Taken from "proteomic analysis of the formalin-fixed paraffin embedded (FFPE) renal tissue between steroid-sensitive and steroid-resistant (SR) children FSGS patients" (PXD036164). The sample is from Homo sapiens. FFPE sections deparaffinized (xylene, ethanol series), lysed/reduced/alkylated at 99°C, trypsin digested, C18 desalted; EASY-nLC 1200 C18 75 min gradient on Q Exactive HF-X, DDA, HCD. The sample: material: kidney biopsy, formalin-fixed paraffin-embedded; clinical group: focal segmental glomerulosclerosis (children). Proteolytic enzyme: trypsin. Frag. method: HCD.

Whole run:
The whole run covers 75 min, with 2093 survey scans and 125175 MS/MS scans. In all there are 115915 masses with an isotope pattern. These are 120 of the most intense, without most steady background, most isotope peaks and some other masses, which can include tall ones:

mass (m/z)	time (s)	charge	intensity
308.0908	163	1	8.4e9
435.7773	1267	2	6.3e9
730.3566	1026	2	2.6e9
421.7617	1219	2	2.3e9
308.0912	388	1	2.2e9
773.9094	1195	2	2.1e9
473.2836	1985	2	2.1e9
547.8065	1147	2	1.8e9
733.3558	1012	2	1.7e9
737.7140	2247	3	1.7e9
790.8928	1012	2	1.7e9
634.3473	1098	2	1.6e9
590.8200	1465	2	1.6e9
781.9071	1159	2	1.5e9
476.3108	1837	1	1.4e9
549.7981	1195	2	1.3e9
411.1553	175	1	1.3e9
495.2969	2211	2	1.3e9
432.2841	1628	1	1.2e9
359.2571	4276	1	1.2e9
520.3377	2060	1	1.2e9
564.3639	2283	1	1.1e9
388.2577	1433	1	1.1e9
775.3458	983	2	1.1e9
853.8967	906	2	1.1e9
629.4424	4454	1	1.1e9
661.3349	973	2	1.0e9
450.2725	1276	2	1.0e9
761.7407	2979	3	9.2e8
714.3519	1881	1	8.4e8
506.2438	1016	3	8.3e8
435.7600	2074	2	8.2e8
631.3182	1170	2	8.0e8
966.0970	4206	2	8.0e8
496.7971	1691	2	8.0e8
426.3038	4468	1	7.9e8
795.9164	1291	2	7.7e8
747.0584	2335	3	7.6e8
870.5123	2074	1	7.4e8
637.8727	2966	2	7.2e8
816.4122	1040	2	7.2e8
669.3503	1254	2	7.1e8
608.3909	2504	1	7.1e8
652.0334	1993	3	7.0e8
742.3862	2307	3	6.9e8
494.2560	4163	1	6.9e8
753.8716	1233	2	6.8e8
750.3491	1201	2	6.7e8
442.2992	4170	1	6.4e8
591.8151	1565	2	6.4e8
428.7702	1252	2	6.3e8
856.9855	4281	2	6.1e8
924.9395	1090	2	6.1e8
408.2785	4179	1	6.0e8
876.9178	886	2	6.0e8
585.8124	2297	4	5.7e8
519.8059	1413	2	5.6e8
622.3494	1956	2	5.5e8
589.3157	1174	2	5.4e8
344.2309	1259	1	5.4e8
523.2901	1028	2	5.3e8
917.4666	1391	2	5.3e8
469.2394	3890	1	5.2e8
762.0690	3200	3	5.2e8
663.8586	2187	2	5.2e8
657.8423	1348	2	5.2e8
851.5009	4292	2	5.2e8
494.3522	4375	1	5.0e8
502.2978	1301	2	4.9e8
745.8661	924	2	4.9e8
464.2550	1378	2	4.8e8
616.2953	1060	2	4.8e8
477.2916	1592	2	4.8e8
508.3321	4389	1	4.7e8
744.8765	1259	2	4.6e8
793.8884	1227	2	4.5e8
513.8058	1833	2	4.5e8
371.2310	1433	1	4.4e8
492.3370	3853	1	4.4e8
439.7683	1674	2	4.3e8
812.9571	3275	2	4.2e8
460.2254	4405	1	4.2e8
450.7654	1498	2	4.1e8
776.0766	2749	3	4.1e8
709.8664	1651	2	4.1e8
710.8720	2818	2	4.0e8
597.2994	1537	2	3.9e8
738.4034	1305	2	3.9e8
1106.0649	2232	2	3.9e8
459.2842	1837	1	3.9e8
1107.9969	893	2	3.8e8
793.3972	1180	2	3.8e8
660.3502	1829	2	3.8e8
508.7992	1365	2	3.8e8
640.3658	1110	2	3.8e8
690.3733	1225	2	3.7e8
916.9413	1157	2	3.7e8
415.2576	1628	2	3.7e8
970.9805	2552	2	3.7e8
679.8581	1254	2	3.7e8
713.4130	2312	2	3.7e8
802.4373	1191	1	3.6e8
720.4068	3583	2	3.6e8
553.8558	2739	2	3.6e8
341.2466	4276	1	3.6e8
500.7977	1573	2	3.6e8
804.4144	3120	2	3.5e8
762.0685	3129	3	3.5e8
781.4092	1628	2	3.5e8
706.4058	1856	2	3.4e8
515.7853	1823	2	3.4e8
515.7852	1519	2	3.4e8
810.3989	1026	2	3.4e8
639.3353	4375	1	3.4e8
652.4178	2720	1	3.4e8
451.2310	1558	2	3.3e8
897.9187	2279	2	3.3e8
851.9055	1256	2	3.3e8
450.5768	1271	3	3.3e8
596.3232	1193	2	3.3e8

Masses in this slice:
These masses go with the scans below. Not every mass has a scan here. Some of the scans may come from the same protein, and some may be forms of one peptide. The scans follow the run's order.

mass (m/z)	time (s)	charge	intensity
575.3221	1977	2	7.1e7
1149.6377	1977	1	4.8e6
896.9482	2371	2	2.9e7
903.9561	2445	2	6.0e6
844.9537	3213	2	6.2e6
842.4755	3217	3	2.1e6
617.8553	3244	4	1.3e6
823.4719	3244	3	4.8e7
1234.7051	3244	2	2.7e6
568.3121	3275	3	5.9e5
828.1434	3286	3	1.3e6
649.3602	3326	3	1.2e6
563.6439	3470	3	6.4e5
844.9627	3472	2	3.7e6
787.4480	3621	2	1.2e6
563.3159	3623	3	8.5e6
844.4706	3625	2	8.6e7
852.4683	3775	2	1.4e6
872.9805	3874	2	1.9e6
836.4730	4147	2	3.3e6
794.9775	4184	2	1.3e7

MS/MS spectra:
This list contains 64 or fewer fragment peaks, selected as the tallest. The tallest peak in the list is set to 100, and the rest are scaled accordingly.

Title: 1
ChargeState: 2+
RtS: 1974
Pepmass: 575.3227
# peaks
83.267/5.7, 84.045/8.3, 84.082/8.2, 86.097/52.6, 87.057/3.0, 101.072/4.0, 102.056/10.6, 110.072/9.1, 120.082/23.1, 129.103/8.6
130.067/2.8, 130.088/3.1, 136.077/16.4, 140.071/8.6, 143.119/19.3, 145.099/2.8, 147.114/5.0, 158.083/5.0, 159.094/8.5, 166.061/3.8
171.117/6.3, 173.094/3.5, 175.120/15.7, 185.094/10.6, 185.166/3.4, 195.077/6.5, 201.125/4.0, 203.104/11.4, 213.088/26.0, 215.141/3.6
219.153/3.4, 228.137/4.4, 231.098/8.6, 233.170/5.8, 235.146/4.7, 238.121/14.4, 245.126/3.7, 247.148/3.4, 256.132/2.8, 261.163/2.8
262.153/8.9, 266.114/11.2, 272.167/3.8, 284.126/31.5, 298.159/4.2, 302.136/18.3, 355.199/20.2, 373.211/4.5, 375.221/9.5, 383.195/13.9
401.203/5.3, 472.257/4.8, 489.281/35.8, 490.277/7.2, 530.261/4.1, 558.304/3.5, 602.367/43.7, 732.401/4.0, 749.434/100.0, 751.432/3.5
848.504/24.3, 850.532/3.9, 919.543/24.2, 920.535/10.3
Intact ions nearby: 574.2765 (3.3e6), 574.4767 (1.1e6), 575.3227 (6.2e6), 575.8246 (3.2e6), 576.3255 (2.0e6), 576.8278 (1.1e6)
Candidate sequences:
#1 ETAVFINISR, probability 99%
Source protein: Glyoxylate reductase/hydroxypyruvate reductase (GRHPR, Q9UBQ7)
Annotated peaks:
  84.045 imm. E-H2O
  86.097 imm. L/I
  87.057 imm. N
  102.056 a1
  120.082 imm. F
  145.099 internal TA-CO
  173.094 internal TA
  175.120 y1
  201.125 internal IS
  203.104 a2
  213.088 b2-H2O
  228.137 internal IN
  231.098 b2
  245.126 y2-NH3
  261.163 internal FI
  262.153 y2
  284.126 b3-H2O
  302.136 b3
  373.211 a4
  375.221 y6++
  383.195 b4-H2O
  401.203 b4
  472.257 y4-NH3
  489.281 y4
  530.261 b5-H2O
  602.367 y5
  732.401 y6-NH3
  749.434 y6
  848.504 y7
  919.543 y8

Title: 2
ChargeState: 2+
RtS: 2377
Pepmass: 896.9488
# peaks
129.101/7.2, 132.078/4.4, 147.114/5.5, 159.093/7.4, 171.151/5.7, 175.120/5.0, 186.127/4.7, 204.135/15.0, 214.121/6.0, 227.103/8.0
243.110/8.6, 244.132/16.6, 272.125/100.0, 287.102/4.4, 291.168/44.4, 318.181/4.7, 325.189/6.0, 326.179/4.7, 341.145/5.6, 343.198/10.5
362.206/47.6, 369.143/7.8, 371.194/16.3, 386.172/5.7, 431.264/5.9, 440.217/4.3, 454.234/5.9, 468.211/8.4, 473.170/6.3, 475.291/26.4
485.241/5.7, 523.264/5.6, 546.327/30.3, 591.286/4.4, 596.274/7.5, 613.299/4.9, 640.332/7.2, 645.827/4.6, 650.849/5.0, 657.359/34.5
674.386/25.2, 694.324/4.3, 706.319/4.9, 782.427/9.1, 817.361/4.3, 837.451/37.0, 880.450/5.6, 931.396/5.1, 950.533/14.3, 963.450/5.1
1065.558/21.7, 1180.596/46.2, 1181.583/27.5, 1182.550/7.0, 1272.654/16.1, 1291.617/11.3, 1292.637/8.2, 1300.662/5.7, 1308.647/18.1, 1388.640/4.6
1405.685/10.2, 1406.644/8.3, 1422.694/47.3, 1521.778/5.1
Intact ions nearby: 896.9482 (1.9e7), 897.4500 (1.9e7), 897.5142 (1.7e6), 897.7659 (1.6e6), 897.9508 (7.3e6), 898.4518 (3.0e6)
Candidate sequences:
#1 GDVVNQDDLYQALASGK, probability 99%
Source protein: Glyoxylate reductase/hydroxypyruvate reductase (GRHPR, Q9UBQ7)
Annotated peaks:
  129.101 y1-H2O
  147.114 y1
  204.135 y2
  214.121 internal VN
  243.110 internal NQ
  244.132 a3
  272.125 b3
  291.168 y3
  343.198 a4
  362.206 y4
  371.194 b4
  468.211 b5-NH3
  475.291 y5
  485.241 b5
  546.327 y6
  596.274 b6-NH3
  613.299 b6
  645.827 y12-H2O++
  657.359 y7-NH3
  674.386 y7
  837.451 y8
  950.533 y9
  1065.558 y10
  1180.596 y11
  1291.617 y12-NH3
  1308.647 y12
  1422.694 y13
  1521.778 y14

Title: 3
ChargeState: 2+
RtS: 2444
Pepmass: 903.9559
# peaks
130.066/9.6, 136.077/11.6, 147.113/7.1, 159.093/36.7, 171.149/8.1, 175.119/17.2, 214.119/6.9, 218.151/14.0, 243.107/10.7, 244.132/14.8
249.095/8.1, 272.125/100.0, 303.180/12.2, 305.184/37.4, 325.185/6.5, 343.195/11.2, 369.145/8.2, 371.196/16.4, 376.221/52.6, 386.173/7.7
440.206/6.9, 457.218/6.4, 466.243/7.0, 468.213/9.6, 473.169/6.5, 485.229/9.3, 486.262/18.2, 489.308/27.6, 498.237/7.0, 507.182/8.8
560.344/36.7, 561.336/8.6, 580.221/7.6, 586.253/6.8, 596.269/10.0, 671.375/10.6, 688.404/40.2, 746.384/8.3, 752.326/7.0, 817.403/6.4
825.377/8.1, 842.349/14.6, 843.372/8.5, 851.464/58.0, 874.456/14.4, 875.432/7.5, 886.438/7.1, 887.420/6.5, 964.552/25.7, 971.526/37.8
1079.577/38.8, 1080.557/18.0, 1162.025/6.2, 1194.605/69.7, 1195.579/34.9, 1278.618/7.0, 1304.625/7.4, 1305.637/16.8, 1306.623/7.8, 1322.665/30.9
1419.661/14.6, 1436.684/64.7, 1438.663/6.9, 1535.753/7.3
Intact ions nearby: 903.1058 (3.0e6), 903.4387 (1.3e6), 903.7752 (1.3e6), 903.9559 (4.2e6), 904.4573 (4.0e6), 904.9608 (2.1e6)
Candidate sequences: unassigned

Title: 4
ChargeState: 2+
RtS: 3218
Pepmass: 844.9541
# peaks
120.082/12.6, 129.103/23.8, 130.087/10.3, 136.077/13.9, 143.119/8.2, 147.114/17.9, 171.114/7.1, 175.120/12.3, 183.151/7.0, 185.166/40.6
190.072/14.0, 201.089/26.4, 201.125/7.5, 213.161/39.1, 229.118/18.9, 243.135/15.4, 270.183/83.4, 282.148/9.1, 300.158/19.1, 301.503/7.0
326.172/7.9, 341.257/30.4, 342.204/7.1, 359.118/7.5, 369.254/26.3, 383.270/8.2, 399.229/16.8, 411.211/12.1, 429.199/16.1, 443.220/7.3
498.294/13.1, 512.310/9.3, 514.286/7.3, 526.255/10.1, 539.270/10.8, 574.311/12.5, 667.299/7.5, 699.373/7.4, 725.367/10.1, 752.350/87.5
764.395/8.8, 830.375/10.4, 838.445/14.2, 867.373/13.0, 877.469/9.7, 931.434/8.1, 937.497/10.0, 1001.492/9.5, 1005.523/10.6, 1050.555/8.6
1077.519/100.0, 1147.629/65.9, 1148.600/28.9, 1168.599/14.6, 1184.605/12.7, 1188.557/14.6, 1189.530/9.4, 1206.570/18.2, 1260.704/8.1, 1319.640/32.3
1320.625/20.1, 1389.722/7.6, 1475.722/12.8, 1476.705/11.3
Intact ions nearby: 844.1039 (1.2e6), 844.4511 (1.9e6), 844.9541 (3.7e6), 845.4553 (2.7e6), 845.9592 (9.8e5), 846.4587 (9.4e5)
Candidate sequences:
#1 EAVELPLTHFELYK, probability 95%
Source protein: 26S proteasome regulatory subunit 6B (PSMC4, P43686)
Annotated peaks:
  120.082 imm. F
  129.103 y1-H2O
  130.087 y1-NH3
  136.077 imm. Y
  147.114 y1
  201.089 b2
  282.148 b3-H2O
  300.158 b3
  342.204 internal VEL
  429.199 b4
  574.311 y9++
  699.373 y5
  725.367 internal PLTHFE
  1050.555 y8
  1147.629 y9
  1260.704 y10
  1389.722 y11
Apparently also in the isolation window: VIGVLEPLDPEDYTK/2 at m/z 844.44, with b2 213.161, b3 270.183, y4 526.255, y6 752.350, y7 867.373, y9 1077.519, y11 1319.640, y13 1475.722

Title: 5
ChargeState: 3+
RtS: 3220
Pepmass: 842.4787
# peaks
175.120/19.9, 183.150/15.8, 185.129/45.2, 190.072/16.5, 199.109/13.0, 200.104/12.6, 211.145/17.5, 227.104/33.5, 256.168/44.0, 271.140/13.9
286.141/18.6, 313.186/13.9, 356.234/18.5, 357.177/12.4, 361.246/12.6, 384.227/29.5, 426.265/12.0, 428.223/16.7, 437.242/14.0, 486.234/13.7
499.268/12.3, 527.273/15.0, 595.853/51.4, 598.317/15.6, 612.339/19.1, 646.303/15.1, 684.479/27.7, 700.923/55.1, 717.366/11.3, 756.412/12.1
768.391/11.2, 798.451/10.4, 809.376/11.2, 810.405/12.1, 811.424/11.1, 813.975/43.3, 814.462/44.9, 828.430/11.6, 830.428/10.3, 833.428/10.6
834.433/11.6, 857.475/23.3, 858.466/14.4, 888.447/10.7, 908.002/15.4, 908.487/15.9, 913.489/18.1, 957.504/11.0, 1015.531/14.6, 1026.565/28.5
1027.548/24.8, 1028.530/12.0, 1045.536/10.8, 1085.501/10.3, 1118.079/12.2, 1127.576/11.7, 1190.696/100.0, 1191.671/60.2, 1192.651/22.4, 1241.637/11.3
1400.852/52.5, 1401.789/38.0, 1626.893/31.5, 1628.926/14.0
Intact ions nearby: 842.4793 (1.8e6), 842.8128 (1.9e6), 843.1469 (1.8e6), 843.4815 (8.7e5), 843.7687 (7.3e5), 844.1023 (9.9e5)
Candidate sequences:
#1 IAAAGLDVTSPEPLPTNH[+57.0215]PLLTLK, probability 35%
Source protein: Glyoxylate reductase/hydroxypyruvate reductase (GRHPR, Q9UBQ7), if the peptide is right
Annotated peaks:
  185.129 b2
  200.104 internal AAG
  256.168 b3
  271.140 internal AAAG
  286.141 internal GLD
  356.234 a5
  357.177 internal AGLD
  361.246 y3
  384.227 b5
  437.242 internal PEPL
  595.853 y10++
  612.339 b7
  684.479 y6
  700.923 y12++
  813.975 y14++
  857.475 y15++
  908.002 y16++
  1026.565 b20++
  1190.696 y10
  1400.852 y12

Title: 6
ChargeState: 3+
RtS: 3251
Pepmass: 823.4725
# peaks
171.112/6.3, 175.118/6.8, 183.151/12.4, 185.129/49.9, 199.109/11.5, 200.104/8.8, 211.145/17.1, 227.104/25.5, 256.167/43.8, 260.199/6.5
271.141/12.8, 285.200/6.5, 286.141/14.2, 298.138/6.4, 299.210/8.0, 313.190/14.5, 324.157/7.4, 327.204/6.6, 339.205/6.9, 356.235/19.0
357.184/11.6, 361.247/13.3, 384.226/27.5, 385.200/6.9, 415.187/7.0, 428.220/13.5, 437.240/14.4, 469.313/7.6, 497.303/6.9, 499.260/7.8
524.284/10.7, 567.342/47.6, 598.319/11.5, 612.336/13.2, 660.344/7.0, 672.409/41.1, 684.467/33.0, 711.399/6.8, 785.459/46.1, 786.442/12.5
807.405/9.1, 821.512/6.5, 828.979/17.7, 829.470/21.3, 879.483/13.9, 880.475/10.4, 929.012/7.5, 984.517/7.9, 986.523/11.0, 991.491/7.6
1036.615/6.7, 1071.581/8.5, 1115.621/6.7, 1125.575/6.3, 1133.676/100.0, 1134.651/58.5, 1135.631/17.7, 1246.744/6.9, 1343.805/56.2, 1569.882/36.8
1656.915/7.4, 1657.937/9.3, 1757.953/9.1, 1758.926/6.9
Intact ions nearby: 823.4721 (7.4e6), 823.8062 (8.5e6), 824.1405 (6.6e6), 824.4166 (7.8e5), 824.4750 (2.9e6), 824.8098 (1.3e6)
Candidate sequences:
#1 IAAAGLDVTSPEPLPTNHPLLTLK, probability 99%
Source protein: Glyoxylate reductase/hydroxypyruvate reductase (GRHPR, Q9UBQ7)
Annotated peaks:
  171.112 internal GL
  183.151 internal PL-CO
  185.129 b2
  199.109 internal PT
  200.104 internal AAG
  211.145 internal PL
  227.104 internal PE
  256.167 b3
  260.199 y2
  271.141 internal AAAG
  285.200 y5-H2O++
  286.141 internal GLD
  299.210 a4
  324.157 internal PEP
  327.204 b4
  361.247 y3
  384.226 b5
  437.240 internal PEPL
  469.313 a6
  497.303 b6
  567.342 y10++
  612.336 b7
  660.344 internal PLPTNH
  672.409 y12++
  684.467 y6
  711.399 b8
  785.459 y14++
  821.512 y7
  828.979 y15++
  879.483 y16++
  929.012 y17++
  986.523 y18++
  1036.615 y9
  1071.581 y20++
  1125.575 b12
  1133.676 y10
  1246.744 y11
  1343.805 y12
  1569.882 y14
  1656.915 y15
  1757.953 y16

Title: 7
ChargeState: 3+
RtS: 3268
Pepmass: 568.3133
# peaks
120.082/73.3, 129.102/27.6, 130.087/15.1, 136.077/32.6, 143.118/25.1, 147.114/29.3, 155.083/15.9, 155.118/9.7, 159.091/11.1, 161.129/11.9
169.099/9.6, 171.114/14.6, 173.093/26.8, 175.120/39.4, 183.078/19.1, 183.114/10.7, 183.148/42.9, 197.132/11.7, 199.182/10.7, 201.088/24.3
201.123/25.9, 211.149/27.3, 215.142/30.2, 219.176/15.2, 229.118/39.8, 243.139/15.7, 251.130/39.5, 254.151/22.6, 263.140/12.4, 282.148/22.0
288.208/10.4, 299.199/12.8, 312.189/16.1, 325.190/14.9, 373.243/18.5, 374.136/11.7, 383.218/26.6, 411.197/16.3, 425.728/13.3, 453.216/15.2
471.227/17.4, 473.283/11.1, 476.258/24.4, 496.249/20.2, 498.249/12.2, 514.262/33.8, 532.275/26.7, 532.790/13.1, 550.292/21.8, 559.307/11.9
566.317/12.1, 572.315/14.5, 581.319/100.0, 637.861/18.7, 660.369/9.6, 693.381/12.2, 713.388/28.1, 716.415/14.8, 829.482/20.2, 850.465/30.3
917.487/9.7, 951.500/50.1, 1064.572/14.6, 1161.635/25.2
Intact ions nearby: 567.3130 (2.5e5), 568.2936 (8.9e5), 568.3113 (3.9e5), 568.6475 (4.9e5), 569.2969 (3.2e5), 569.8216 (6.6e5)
Against scan 4, this peptide measures about 14.02 Da heavier. Recurring here: that scan's b2 and y1. Moved by the same mass, divided by the ion's charge: that scan's y5 to 713.388, y8 to 1064.572, y9 to 1161.635, y9++ to 581.319.
Candidate sequences:
#1 EAVELPLTHFE[+14.0157]LYK, probability 85%
Source protein: 26S proteasome regulatory subunit 6B (PSMC4, P43686)
Annotated peaks:
  120.082 imm. F
  129.102 y1-H2O
  130.087 y1-NH3
  136.077 imm. Y
  143.118 internal AV-CO
  147.114 y1
  171.114 internal AV
  173.093 a2
  183.078 b2-H2O
  201.088 b2
  201.123 internal VE-CO
  215.142 internal LT
  229.118 internal VE
  282.148 b3-H2O
  425.728 y6++
  476.258 y7++
  532.790 y8++
  566.317 y4
  572.315 y9-H2O++
  581.319 y9++
  637.861 y10++
  693.381 y11-H2O++
  713.388 y5
  951.500 y7
  1064.572 y8
  1161.635 y9

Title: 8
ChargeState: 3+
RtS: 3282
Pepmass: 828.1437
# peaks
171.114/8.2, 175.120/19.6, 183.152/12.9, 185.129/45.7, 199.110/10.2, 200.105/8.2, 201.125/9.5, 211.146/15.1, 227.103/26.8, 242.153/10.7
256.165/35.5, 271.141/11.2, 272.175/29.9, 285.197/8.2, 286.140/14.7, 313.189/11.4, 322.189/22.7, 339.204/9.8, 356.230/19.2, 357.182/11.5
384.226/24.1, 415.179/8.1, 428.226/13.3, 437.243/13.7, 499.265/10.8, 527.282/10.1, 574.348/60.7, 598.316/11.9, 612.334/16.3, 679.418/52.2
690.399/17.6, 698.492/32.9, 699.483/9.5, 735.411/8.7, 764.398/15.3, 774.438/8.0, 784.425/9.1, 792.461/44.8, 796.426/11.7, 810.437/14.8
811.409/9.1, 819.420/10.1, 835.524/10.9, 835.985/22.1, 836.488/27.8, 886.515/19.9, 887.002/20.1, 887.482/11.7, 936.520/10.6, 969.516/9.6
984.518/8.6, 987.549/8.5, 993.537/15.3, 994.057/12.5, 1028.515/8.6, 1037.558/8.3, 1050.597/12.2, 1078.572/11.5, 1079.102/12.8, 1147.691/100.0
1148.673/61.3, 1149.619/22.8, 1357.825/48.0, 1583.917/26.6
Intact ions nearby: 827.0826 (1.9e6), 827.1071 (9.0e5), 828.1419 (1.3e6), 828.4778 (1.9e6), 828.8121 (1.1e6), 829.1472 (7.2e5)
Candidate sequences: not identified

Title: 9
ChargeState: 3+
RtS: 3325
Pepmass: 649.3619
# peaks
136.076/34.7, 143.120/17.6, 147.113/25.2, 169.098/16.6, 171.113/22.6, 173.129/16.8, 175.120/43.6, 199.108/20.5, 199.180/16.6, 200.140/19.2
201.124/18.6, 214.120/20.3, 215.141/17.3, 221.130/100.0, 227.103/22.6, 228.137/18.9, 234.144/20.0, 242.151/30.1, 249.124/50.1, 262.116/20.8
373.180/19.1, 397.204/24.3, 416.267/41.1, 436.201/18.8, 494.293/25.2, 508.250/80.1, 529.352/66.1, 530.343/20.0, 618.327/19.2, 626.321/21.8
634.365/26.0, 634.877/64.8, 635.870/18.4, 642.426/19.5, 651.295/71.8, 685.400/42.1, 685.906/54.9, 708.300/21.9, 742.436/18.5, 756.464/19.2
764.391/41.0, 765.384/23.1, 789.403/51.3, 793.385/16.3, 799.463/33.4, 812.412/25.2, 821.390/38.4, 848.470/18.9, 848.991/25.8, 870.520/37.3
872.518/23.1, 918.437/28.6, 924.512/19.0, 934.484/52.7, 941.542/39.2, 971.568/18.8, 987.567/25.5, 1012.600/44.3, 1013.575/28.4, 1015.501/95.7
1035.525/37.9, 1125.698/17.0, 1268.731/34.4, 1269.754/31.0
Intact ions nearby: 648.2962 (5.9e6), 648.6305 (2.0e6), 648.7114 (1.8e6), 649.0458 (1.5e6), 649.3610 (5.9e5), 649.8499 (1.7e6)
Candidate sequences:
#1 TRN[+0.9840]TM[+15.9949]SLLAANNLLAGLR, probability 95%
Source protein: Glyoxylate reductase/hydroxypyruvate reductase (GRHPR, Q9UBQ7)
Annotated peaks:
  175.120 y1
  242.151 internal LAG
  373.180 b3
  416.267 y4
  529.352 y5
  642.426 y6
  708.300 b6
  756.464 y7
  821.390 b7
  870.520 y8
  924.512 y9-NH3
  934.484 b8
  941.542 y9
  1012.600 y10

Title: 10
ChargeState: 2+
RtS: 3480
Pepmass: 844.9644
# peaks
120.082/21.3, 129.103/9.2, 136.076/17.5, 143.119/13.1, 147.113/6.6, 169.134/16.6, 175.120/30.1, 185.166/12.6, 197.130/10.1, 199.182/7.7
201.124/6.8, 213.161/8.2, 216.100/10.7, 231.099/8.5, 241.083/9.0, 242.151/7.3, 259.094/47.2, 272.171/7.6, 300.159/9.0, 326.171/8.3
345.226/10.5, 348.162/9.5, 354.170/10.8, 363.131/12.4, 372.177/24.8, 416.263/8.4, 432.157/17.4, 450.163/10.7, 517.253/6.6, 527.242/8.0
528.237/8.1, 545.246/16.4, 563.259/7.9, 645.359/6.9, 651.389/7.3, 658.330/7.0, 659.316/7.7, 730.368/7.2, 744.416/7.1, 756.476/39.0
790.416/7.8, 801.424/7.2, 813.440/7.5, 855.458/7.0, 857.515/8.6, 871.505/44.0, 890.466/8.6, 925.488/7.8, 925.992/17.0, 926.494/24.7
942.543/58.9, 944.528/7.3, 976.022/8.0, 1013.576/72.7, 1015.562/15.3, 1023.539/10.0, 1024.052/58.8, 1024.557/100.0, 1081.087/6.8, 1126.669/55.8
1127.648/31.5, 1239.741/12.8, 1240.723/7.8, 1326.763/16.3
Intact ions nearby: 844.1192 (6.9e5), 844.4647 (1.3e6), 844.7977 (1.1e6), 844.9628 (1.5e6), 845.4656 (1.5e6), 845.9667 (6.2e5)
Against scan 9, the neutral mass is about 257.15 Da lighter. Recurring here: scan 9's y1, y4 and y7.
Candidate sequences:
#1 NTM[+15.9949]SLLAAN[+0.9840]NLLAGLR, probability 98%
Source protein: Glyoxylate reductase/hydroxypyruvate reductase (GRHPR, Q9UBQ7)
Annotated peaks:
  175.120 y1
  216.100 b2
  242.151 internal LAG
  345.226 y3
  348.162 internal M[+15.9949]SL
  363.131 b3
  416.263 y4
  432.157 b4-H2O
  450.163 b4
  545.246 b5-H2O
  563.259 b5
  658.330 b6-H2O
  659.316 b6-NH3
  756.476 y7
  871.505 y8
  942.543 y9
  1013.576 y10
  1126.669 y11
  1239.741 y12
  1326.763 y13

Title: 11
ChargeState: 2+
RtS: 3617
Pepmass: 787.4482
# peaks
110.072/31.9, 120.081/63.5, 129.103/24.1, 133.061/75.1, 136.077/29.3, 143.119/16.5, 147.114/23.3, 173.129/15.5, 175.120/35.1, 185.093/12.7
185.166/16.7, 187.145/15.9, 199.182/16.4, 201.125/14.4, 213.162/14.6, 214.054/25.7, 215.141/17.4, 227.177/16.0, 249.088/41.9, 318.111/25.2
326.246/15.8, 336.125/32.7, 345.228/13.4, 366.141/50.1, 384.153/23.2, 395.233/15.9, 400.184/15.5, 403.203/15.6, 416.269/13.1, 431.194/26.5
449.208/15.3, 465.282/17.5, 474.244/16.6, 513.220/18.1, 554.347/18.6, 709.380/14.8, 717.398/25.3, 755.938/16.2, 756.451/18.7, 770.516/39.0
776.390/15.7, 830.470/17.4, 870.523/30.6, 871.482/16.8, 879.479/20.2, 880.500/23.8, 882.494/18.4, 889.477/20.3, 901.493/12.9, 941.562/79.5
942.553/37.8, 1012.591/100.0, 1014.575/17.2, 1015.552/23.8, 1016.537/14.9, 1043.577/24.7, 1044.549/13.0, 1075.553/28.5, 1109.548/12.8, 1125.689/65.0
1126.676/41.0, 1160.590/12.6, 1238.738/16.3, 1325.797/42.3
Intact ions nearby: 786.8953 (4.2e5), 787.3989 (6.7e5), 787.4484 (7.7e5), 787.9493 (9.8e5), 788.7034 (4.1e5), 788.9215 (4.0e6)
Against scan 10, this peptide measures about 115.03 Da lighter. The peaks in common include scan 10's y1, y3 and y4.
Candidate sequences:
#1 TM[+15.9949]SLLAANNLLAGLR, probability 99%
Source protein: Glyoxylate reductase/hydroxypyruvate reductase (GRHPR, Q9UBQ7)
Annotated peaks:
  175.120 y1
  185.093 b2-CH4SO
  249.088 b2
  318.111 b3-H2O
  336.125 b3
  345.228 y3
  416.269 y4
  431.194 b4-H2O
  449.208 b4
  870.523 y8
  941.562 y9
  1012.591 y10
  1125.689 y11
  1238.738 y12
  1325.797 y13

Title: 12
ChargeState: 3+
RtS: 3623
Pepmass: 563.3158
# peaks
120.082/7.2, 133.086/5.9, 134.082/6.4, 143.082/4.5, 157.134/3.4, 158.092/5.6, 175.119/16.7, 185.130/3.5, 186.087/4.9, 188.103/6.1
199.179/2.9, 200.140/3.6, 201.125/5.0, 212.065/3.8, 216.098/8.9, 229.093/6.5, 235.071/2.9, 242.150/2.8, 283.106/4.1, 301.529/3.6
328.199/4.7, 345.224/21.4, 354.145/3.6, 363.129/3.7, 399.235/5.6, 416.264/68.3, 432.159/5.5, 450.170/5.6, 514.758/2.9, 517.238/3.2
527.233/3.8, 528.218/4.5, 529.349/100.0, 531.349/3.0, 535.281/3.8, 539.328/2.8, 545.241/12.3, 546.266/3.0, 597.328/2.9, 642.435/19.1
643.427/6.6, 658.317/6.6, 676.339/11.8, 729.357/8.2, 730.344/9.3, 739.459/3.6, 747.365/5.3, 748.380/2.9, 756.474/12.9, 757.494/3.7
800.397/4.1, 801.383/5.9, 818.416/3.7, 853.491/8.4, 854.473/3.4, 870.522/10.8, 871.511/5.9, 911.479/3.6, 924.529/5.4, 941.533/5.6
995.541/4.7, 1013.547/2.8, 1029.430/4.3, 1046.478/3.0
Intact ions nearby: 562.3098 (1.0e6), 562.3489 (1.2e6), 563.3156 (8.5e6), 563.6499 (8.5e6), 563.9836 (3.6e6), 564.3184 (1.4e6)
Compared with scan 10, this peptide measures about 0.99 Da lighter. Shared peaks include that scan's b2, b3, b4, y1, y3, y4 and y7. Moved by the same mass: that scan's y8 to 870.522.
Candidate sequences:
#1 NTM[+15.9949]SLLAANNLLAGLR, probability 99%
Source protein: Glyoxylate reductase/hydroxypyruvate reductase (GRHPR, Q9UBQ7)
Annotated peaks:
  143.082 internal AA
  157.134 internal LA-CO
  158.092 y1-NH3
  175.119 y1
  185.130 internal LA
  186.087 internal AN
  188.103 a2
  201.125 internal SL
  216.098 b2
  229.093 internal NN
  242.150 internal LAG
  328.199 y3-NH3
  345.224 y3
  363.129 b3
  399.235 y4-NH3
  416.264 y4
  432.159 b4-H2O
  450.170 b4
  529.349 y5
  545.241 b5-H2O
  642.435 y6
  658.317 b6-H2O
  676.339 b6
  729.357 b7-H2O
  730.344 b7-NH3
  739.459 y7-NH3
  747.365 b7
  756.474 y7
  800.397 b8-H2O
  801.383 b8-NH3
  818.416 b8
  853.491 y8-NH3
  870.522 y8
  924.529 y9-NH3
  1046.478 b10

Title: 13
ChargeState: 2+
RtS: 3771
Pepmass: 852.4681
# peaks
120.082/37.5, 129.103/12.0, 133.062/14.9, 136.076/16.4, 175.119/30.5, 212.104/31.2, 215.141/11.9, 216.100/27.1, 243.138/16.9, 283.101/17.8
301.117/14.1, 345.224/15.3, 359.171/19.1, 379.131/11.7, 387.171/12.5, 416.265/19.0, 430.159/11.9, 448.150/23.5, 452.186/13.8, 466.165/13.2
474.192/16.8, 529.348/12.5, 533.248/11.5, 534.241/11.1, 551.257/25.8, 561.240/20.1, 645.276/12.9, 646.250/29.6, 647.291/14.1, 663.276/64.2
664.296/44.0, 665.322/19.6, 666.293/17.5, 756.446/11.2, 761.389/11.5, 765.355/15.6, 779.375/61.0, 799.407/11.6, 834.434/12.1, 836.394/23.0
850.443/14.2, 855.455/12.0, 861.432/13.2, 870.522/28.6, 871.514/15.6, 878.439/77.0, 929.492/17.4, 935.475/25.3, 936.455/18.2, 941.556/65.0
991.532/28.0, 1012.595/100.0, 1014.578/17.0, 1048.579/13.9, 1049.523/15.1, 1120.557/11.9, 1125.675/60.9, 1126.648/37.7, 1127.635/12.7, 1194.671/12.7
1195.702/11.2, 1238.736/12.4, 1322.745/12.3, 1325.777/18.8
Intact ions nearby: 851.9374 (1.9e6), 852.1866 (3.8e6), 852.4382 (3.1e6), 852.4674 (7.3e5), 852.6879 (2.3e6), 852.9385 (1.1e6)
Relative to scan 12, the neutral mass is about 16.00 Da heavier. Recurring here: scan 12's b2, y1, y3, y4, y5 and y8. Moved by the same mass: that scan's b3 to 379.131, b4 to 466.165.
Candidate sequences:
#1 NTM[+31.9898]SLLAANNLLAGLR, probability 90%
Source protein: Glyoxylate reductase/hydroxypyruvate reductase (GRHPR, Q9UBQ7)
Annotated peaks:
  175.119 y1
  216.100 b2
  345.224 y3
  379.131 b3
  416.265 y4
  448.150 b4-H2O
  466.165 b4
  529.348 y5
  561.240 b5-H2O
  870.522 y8
  941.556 y9
  1012.595 y10
  1125.675 y11
  1325.777 y13

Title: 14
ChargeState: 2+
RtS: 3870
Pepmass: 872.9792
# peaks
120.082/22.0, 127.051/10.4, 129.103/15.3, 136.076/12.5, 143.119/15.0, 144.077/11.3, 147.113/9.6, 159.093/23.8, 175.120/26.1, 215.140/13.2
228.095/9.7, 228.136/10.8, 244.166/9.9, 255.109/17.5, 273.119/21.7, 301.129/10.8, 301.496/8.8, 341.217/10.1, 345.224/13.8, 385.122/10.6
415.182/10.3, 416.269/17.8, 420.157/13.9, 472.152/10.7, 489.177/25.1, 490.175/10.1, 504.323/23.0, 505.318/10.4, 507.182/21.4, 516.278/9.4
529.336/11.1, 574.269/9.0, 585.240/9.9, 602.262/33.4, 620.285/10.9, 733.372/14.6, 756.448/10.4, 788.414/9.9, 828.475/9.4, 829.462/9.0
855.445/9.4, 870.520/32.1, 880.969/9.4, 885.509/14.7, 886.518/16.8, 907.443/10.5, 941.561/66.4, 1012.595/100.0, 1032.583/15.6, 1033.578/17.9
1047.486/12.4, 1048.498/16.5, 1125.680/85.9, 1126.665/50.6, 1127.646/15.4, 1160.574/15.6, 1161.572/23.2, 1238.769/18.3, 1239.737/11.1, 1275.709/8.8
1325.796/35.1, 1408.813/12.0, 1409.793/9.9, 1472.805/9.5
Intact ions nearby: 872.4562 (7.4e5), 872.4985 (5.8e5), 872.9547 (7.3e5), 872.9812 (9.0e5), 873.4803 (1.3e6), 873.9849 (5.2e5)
Relative to scan 12, the neutral mass is about 57.02 Da heavier. The peaks in common include scan 12's y1, y3, y4, y5 and y8. Moved by the same mass: scan 12's b2 to 273.119, b3 to 420.157, b4 to 507.182.
Candidate sequences:
#1 [+57.0215]-NTM[+15.9949]SLLAANNLLAGLR, probability 70%
Source protein: Glyoxylate reductase/hydroxypyruvate reductase (GRHPR, Q9UBQ7), if the peptide is right
Annotated peaks:
  144.077 a1
  175.120 y1
  228.136 internal NL
  255.109 b2-H2O
  273.119 b2
  341.217 internal NLL
  345.224 y3
  416.269 y4
  420.157 b3
  489.177 b4-H2O
  507.182 b4
  529.336 y5
  602.262 b5-H2O
  870.520 y8
  941.561 y9
  1012.595 y10
  1125.680 y11
  1238.769 y12
  1325.796 y13
  1472.805 y14

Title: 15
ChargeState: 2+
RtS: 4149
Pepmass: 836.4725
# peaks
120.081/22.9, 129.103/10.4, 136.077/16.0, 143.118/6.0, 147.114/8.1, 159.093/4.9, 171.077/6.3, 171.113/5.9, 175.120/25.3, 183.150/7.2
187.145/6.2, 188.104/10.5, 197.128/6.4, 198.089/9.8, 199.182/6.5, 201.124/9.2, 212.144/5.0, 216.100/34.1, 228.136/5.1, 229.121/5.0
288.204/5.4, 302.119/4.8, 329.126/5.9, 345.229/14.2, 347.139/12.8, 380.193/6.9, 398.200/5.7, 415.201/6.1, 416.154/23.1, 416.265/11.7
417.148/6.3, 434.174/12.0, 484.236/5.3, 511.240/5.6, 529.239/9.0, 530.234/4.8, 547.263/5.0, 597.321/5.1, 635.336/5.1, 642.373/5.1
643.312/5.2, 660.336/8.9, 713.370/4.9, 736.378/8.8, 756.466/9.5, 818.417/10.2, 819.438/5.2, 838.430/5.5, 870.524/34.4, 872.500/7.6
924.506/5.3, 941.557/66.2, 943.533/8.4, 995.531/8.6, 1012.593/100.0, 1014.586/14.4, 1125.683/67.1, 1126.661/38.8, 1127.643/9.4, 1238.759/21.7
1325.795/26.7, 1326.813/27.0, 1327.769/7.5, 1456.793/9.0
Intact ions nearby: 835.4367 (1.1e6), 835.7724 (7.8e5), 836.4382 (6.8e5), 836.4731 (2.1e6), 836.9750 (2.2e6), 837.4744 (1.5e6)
Against scan 12, this peptide measures about 16.00 Da lighter. Recurring here: scan 12's b2, y1, y3, y4, y7 and y8. Moved by the same mass: that scan's b3 to 347.139, b4 to 434.174, b6 to 660.336.
Candidate sequences:
#1 NTMSLLAANNLLAGLR, probability 99%
Source protein: Glyoxylate reductase/hydroxypyruvate reductase (GRHPR, Q9UBQ7)
Annotated peaks:
  143.118 internal GL-CO
  171.113 internal GL
  175.120 y1
  188.104 a2
  198.089 b2-H2O
  201.124 internal SL
  216.100 b2
  228.136 internal NL
  288.204 y2
  329.126 b3-H2O
  345.229 y3
  347.139 b3
  416.154 b4-H2O
  416.265 y4
  417.148 b4-NH3
  434.174 b4
  529.239 b5-H2O
  530.234 b5-NH3
  547.263 b5
  643.312 b6-NH3
  660.336 b6
  713.370 b7-H2O
  756.466 y7
  870.524 y8
  941.557 y9
  1012.593 y10
  1125.683 y11
  1238.759 y12
  1325.795 y13

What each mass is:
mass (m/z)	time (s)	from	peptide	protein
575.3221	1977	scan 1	ETAVFINISR	GRHPR
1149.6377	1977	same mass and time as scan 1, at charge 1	ETAVFINISR	GRHPR
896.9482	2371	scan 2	GDVVNQDDLYQALASGK	GRHPR
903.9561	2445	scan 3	unlabelled	-
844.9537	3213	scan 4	EAVELPLTHFELYK	PSMC4
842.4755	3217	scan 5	IAAAGLDVTSPEPLPTNH[+57.0215]PLLTLK (only a guess)	GRHPR, if the peptide is right
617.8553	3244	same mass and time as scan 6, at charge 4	IAAAGLDVTSPEPLPTNHPLLTLK	GRHPR
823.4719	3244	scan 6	IAAAGLDVTSPEPLPTNHPLLTLK	GRHPR
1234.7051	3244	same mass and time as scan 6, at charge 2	IAAAGLDVTSPEPLPTNHPLLTLK	GRHPR
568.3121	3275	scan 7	EAVELPLTHFE[+14.0157]LYK	PSMC4
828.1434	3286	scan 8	unlabelled	-
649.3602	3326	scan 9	TRN[+0.9840]TM[+15.9949]SLLAANNLLAGLR	GRHPR
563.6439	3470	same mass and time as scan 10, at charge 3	NTM[+15.9949]SLLAAN[+0.9840]NLLAGLR	GRHPR
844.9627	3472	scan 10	NTM[+15.9949]SLLAAN[+0.9840]NLLAGLR	GRHPR
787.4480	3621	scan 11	TM[+15.9949]SLLAANNLLAGLR	GRHPR
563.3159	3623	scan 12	NTM[+15.9949]SLLAANNLLAGLR	GRHPR
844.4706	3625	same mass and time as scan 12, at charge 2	NTM[+15.9949]SLLAANNLLAGLR	GRHPR
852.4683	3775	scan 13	NTM[+31.9898]SLLAANNLLAGLR	GRHPR
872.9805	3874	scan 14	[+57.0215]-NTM[+15.9949]SLLAANNLLAGLR (uncertain)	GRHPR, if the peptide is right
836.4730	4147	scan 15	NTMSLLAANNLLAGLR	GRHPR
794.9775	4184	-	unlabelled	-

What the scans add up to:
- Scans 1, 2, 6, 9, 10, 11, 12, 13 and 15: 6 peptides of Glyoxylate reductase/hydroxypyruvate reductase (GRHPR, Q9UBQ7). These scans cover residues 236-286 and 301-318 of its 328 residues. Scans 5 and 14 may belong here too.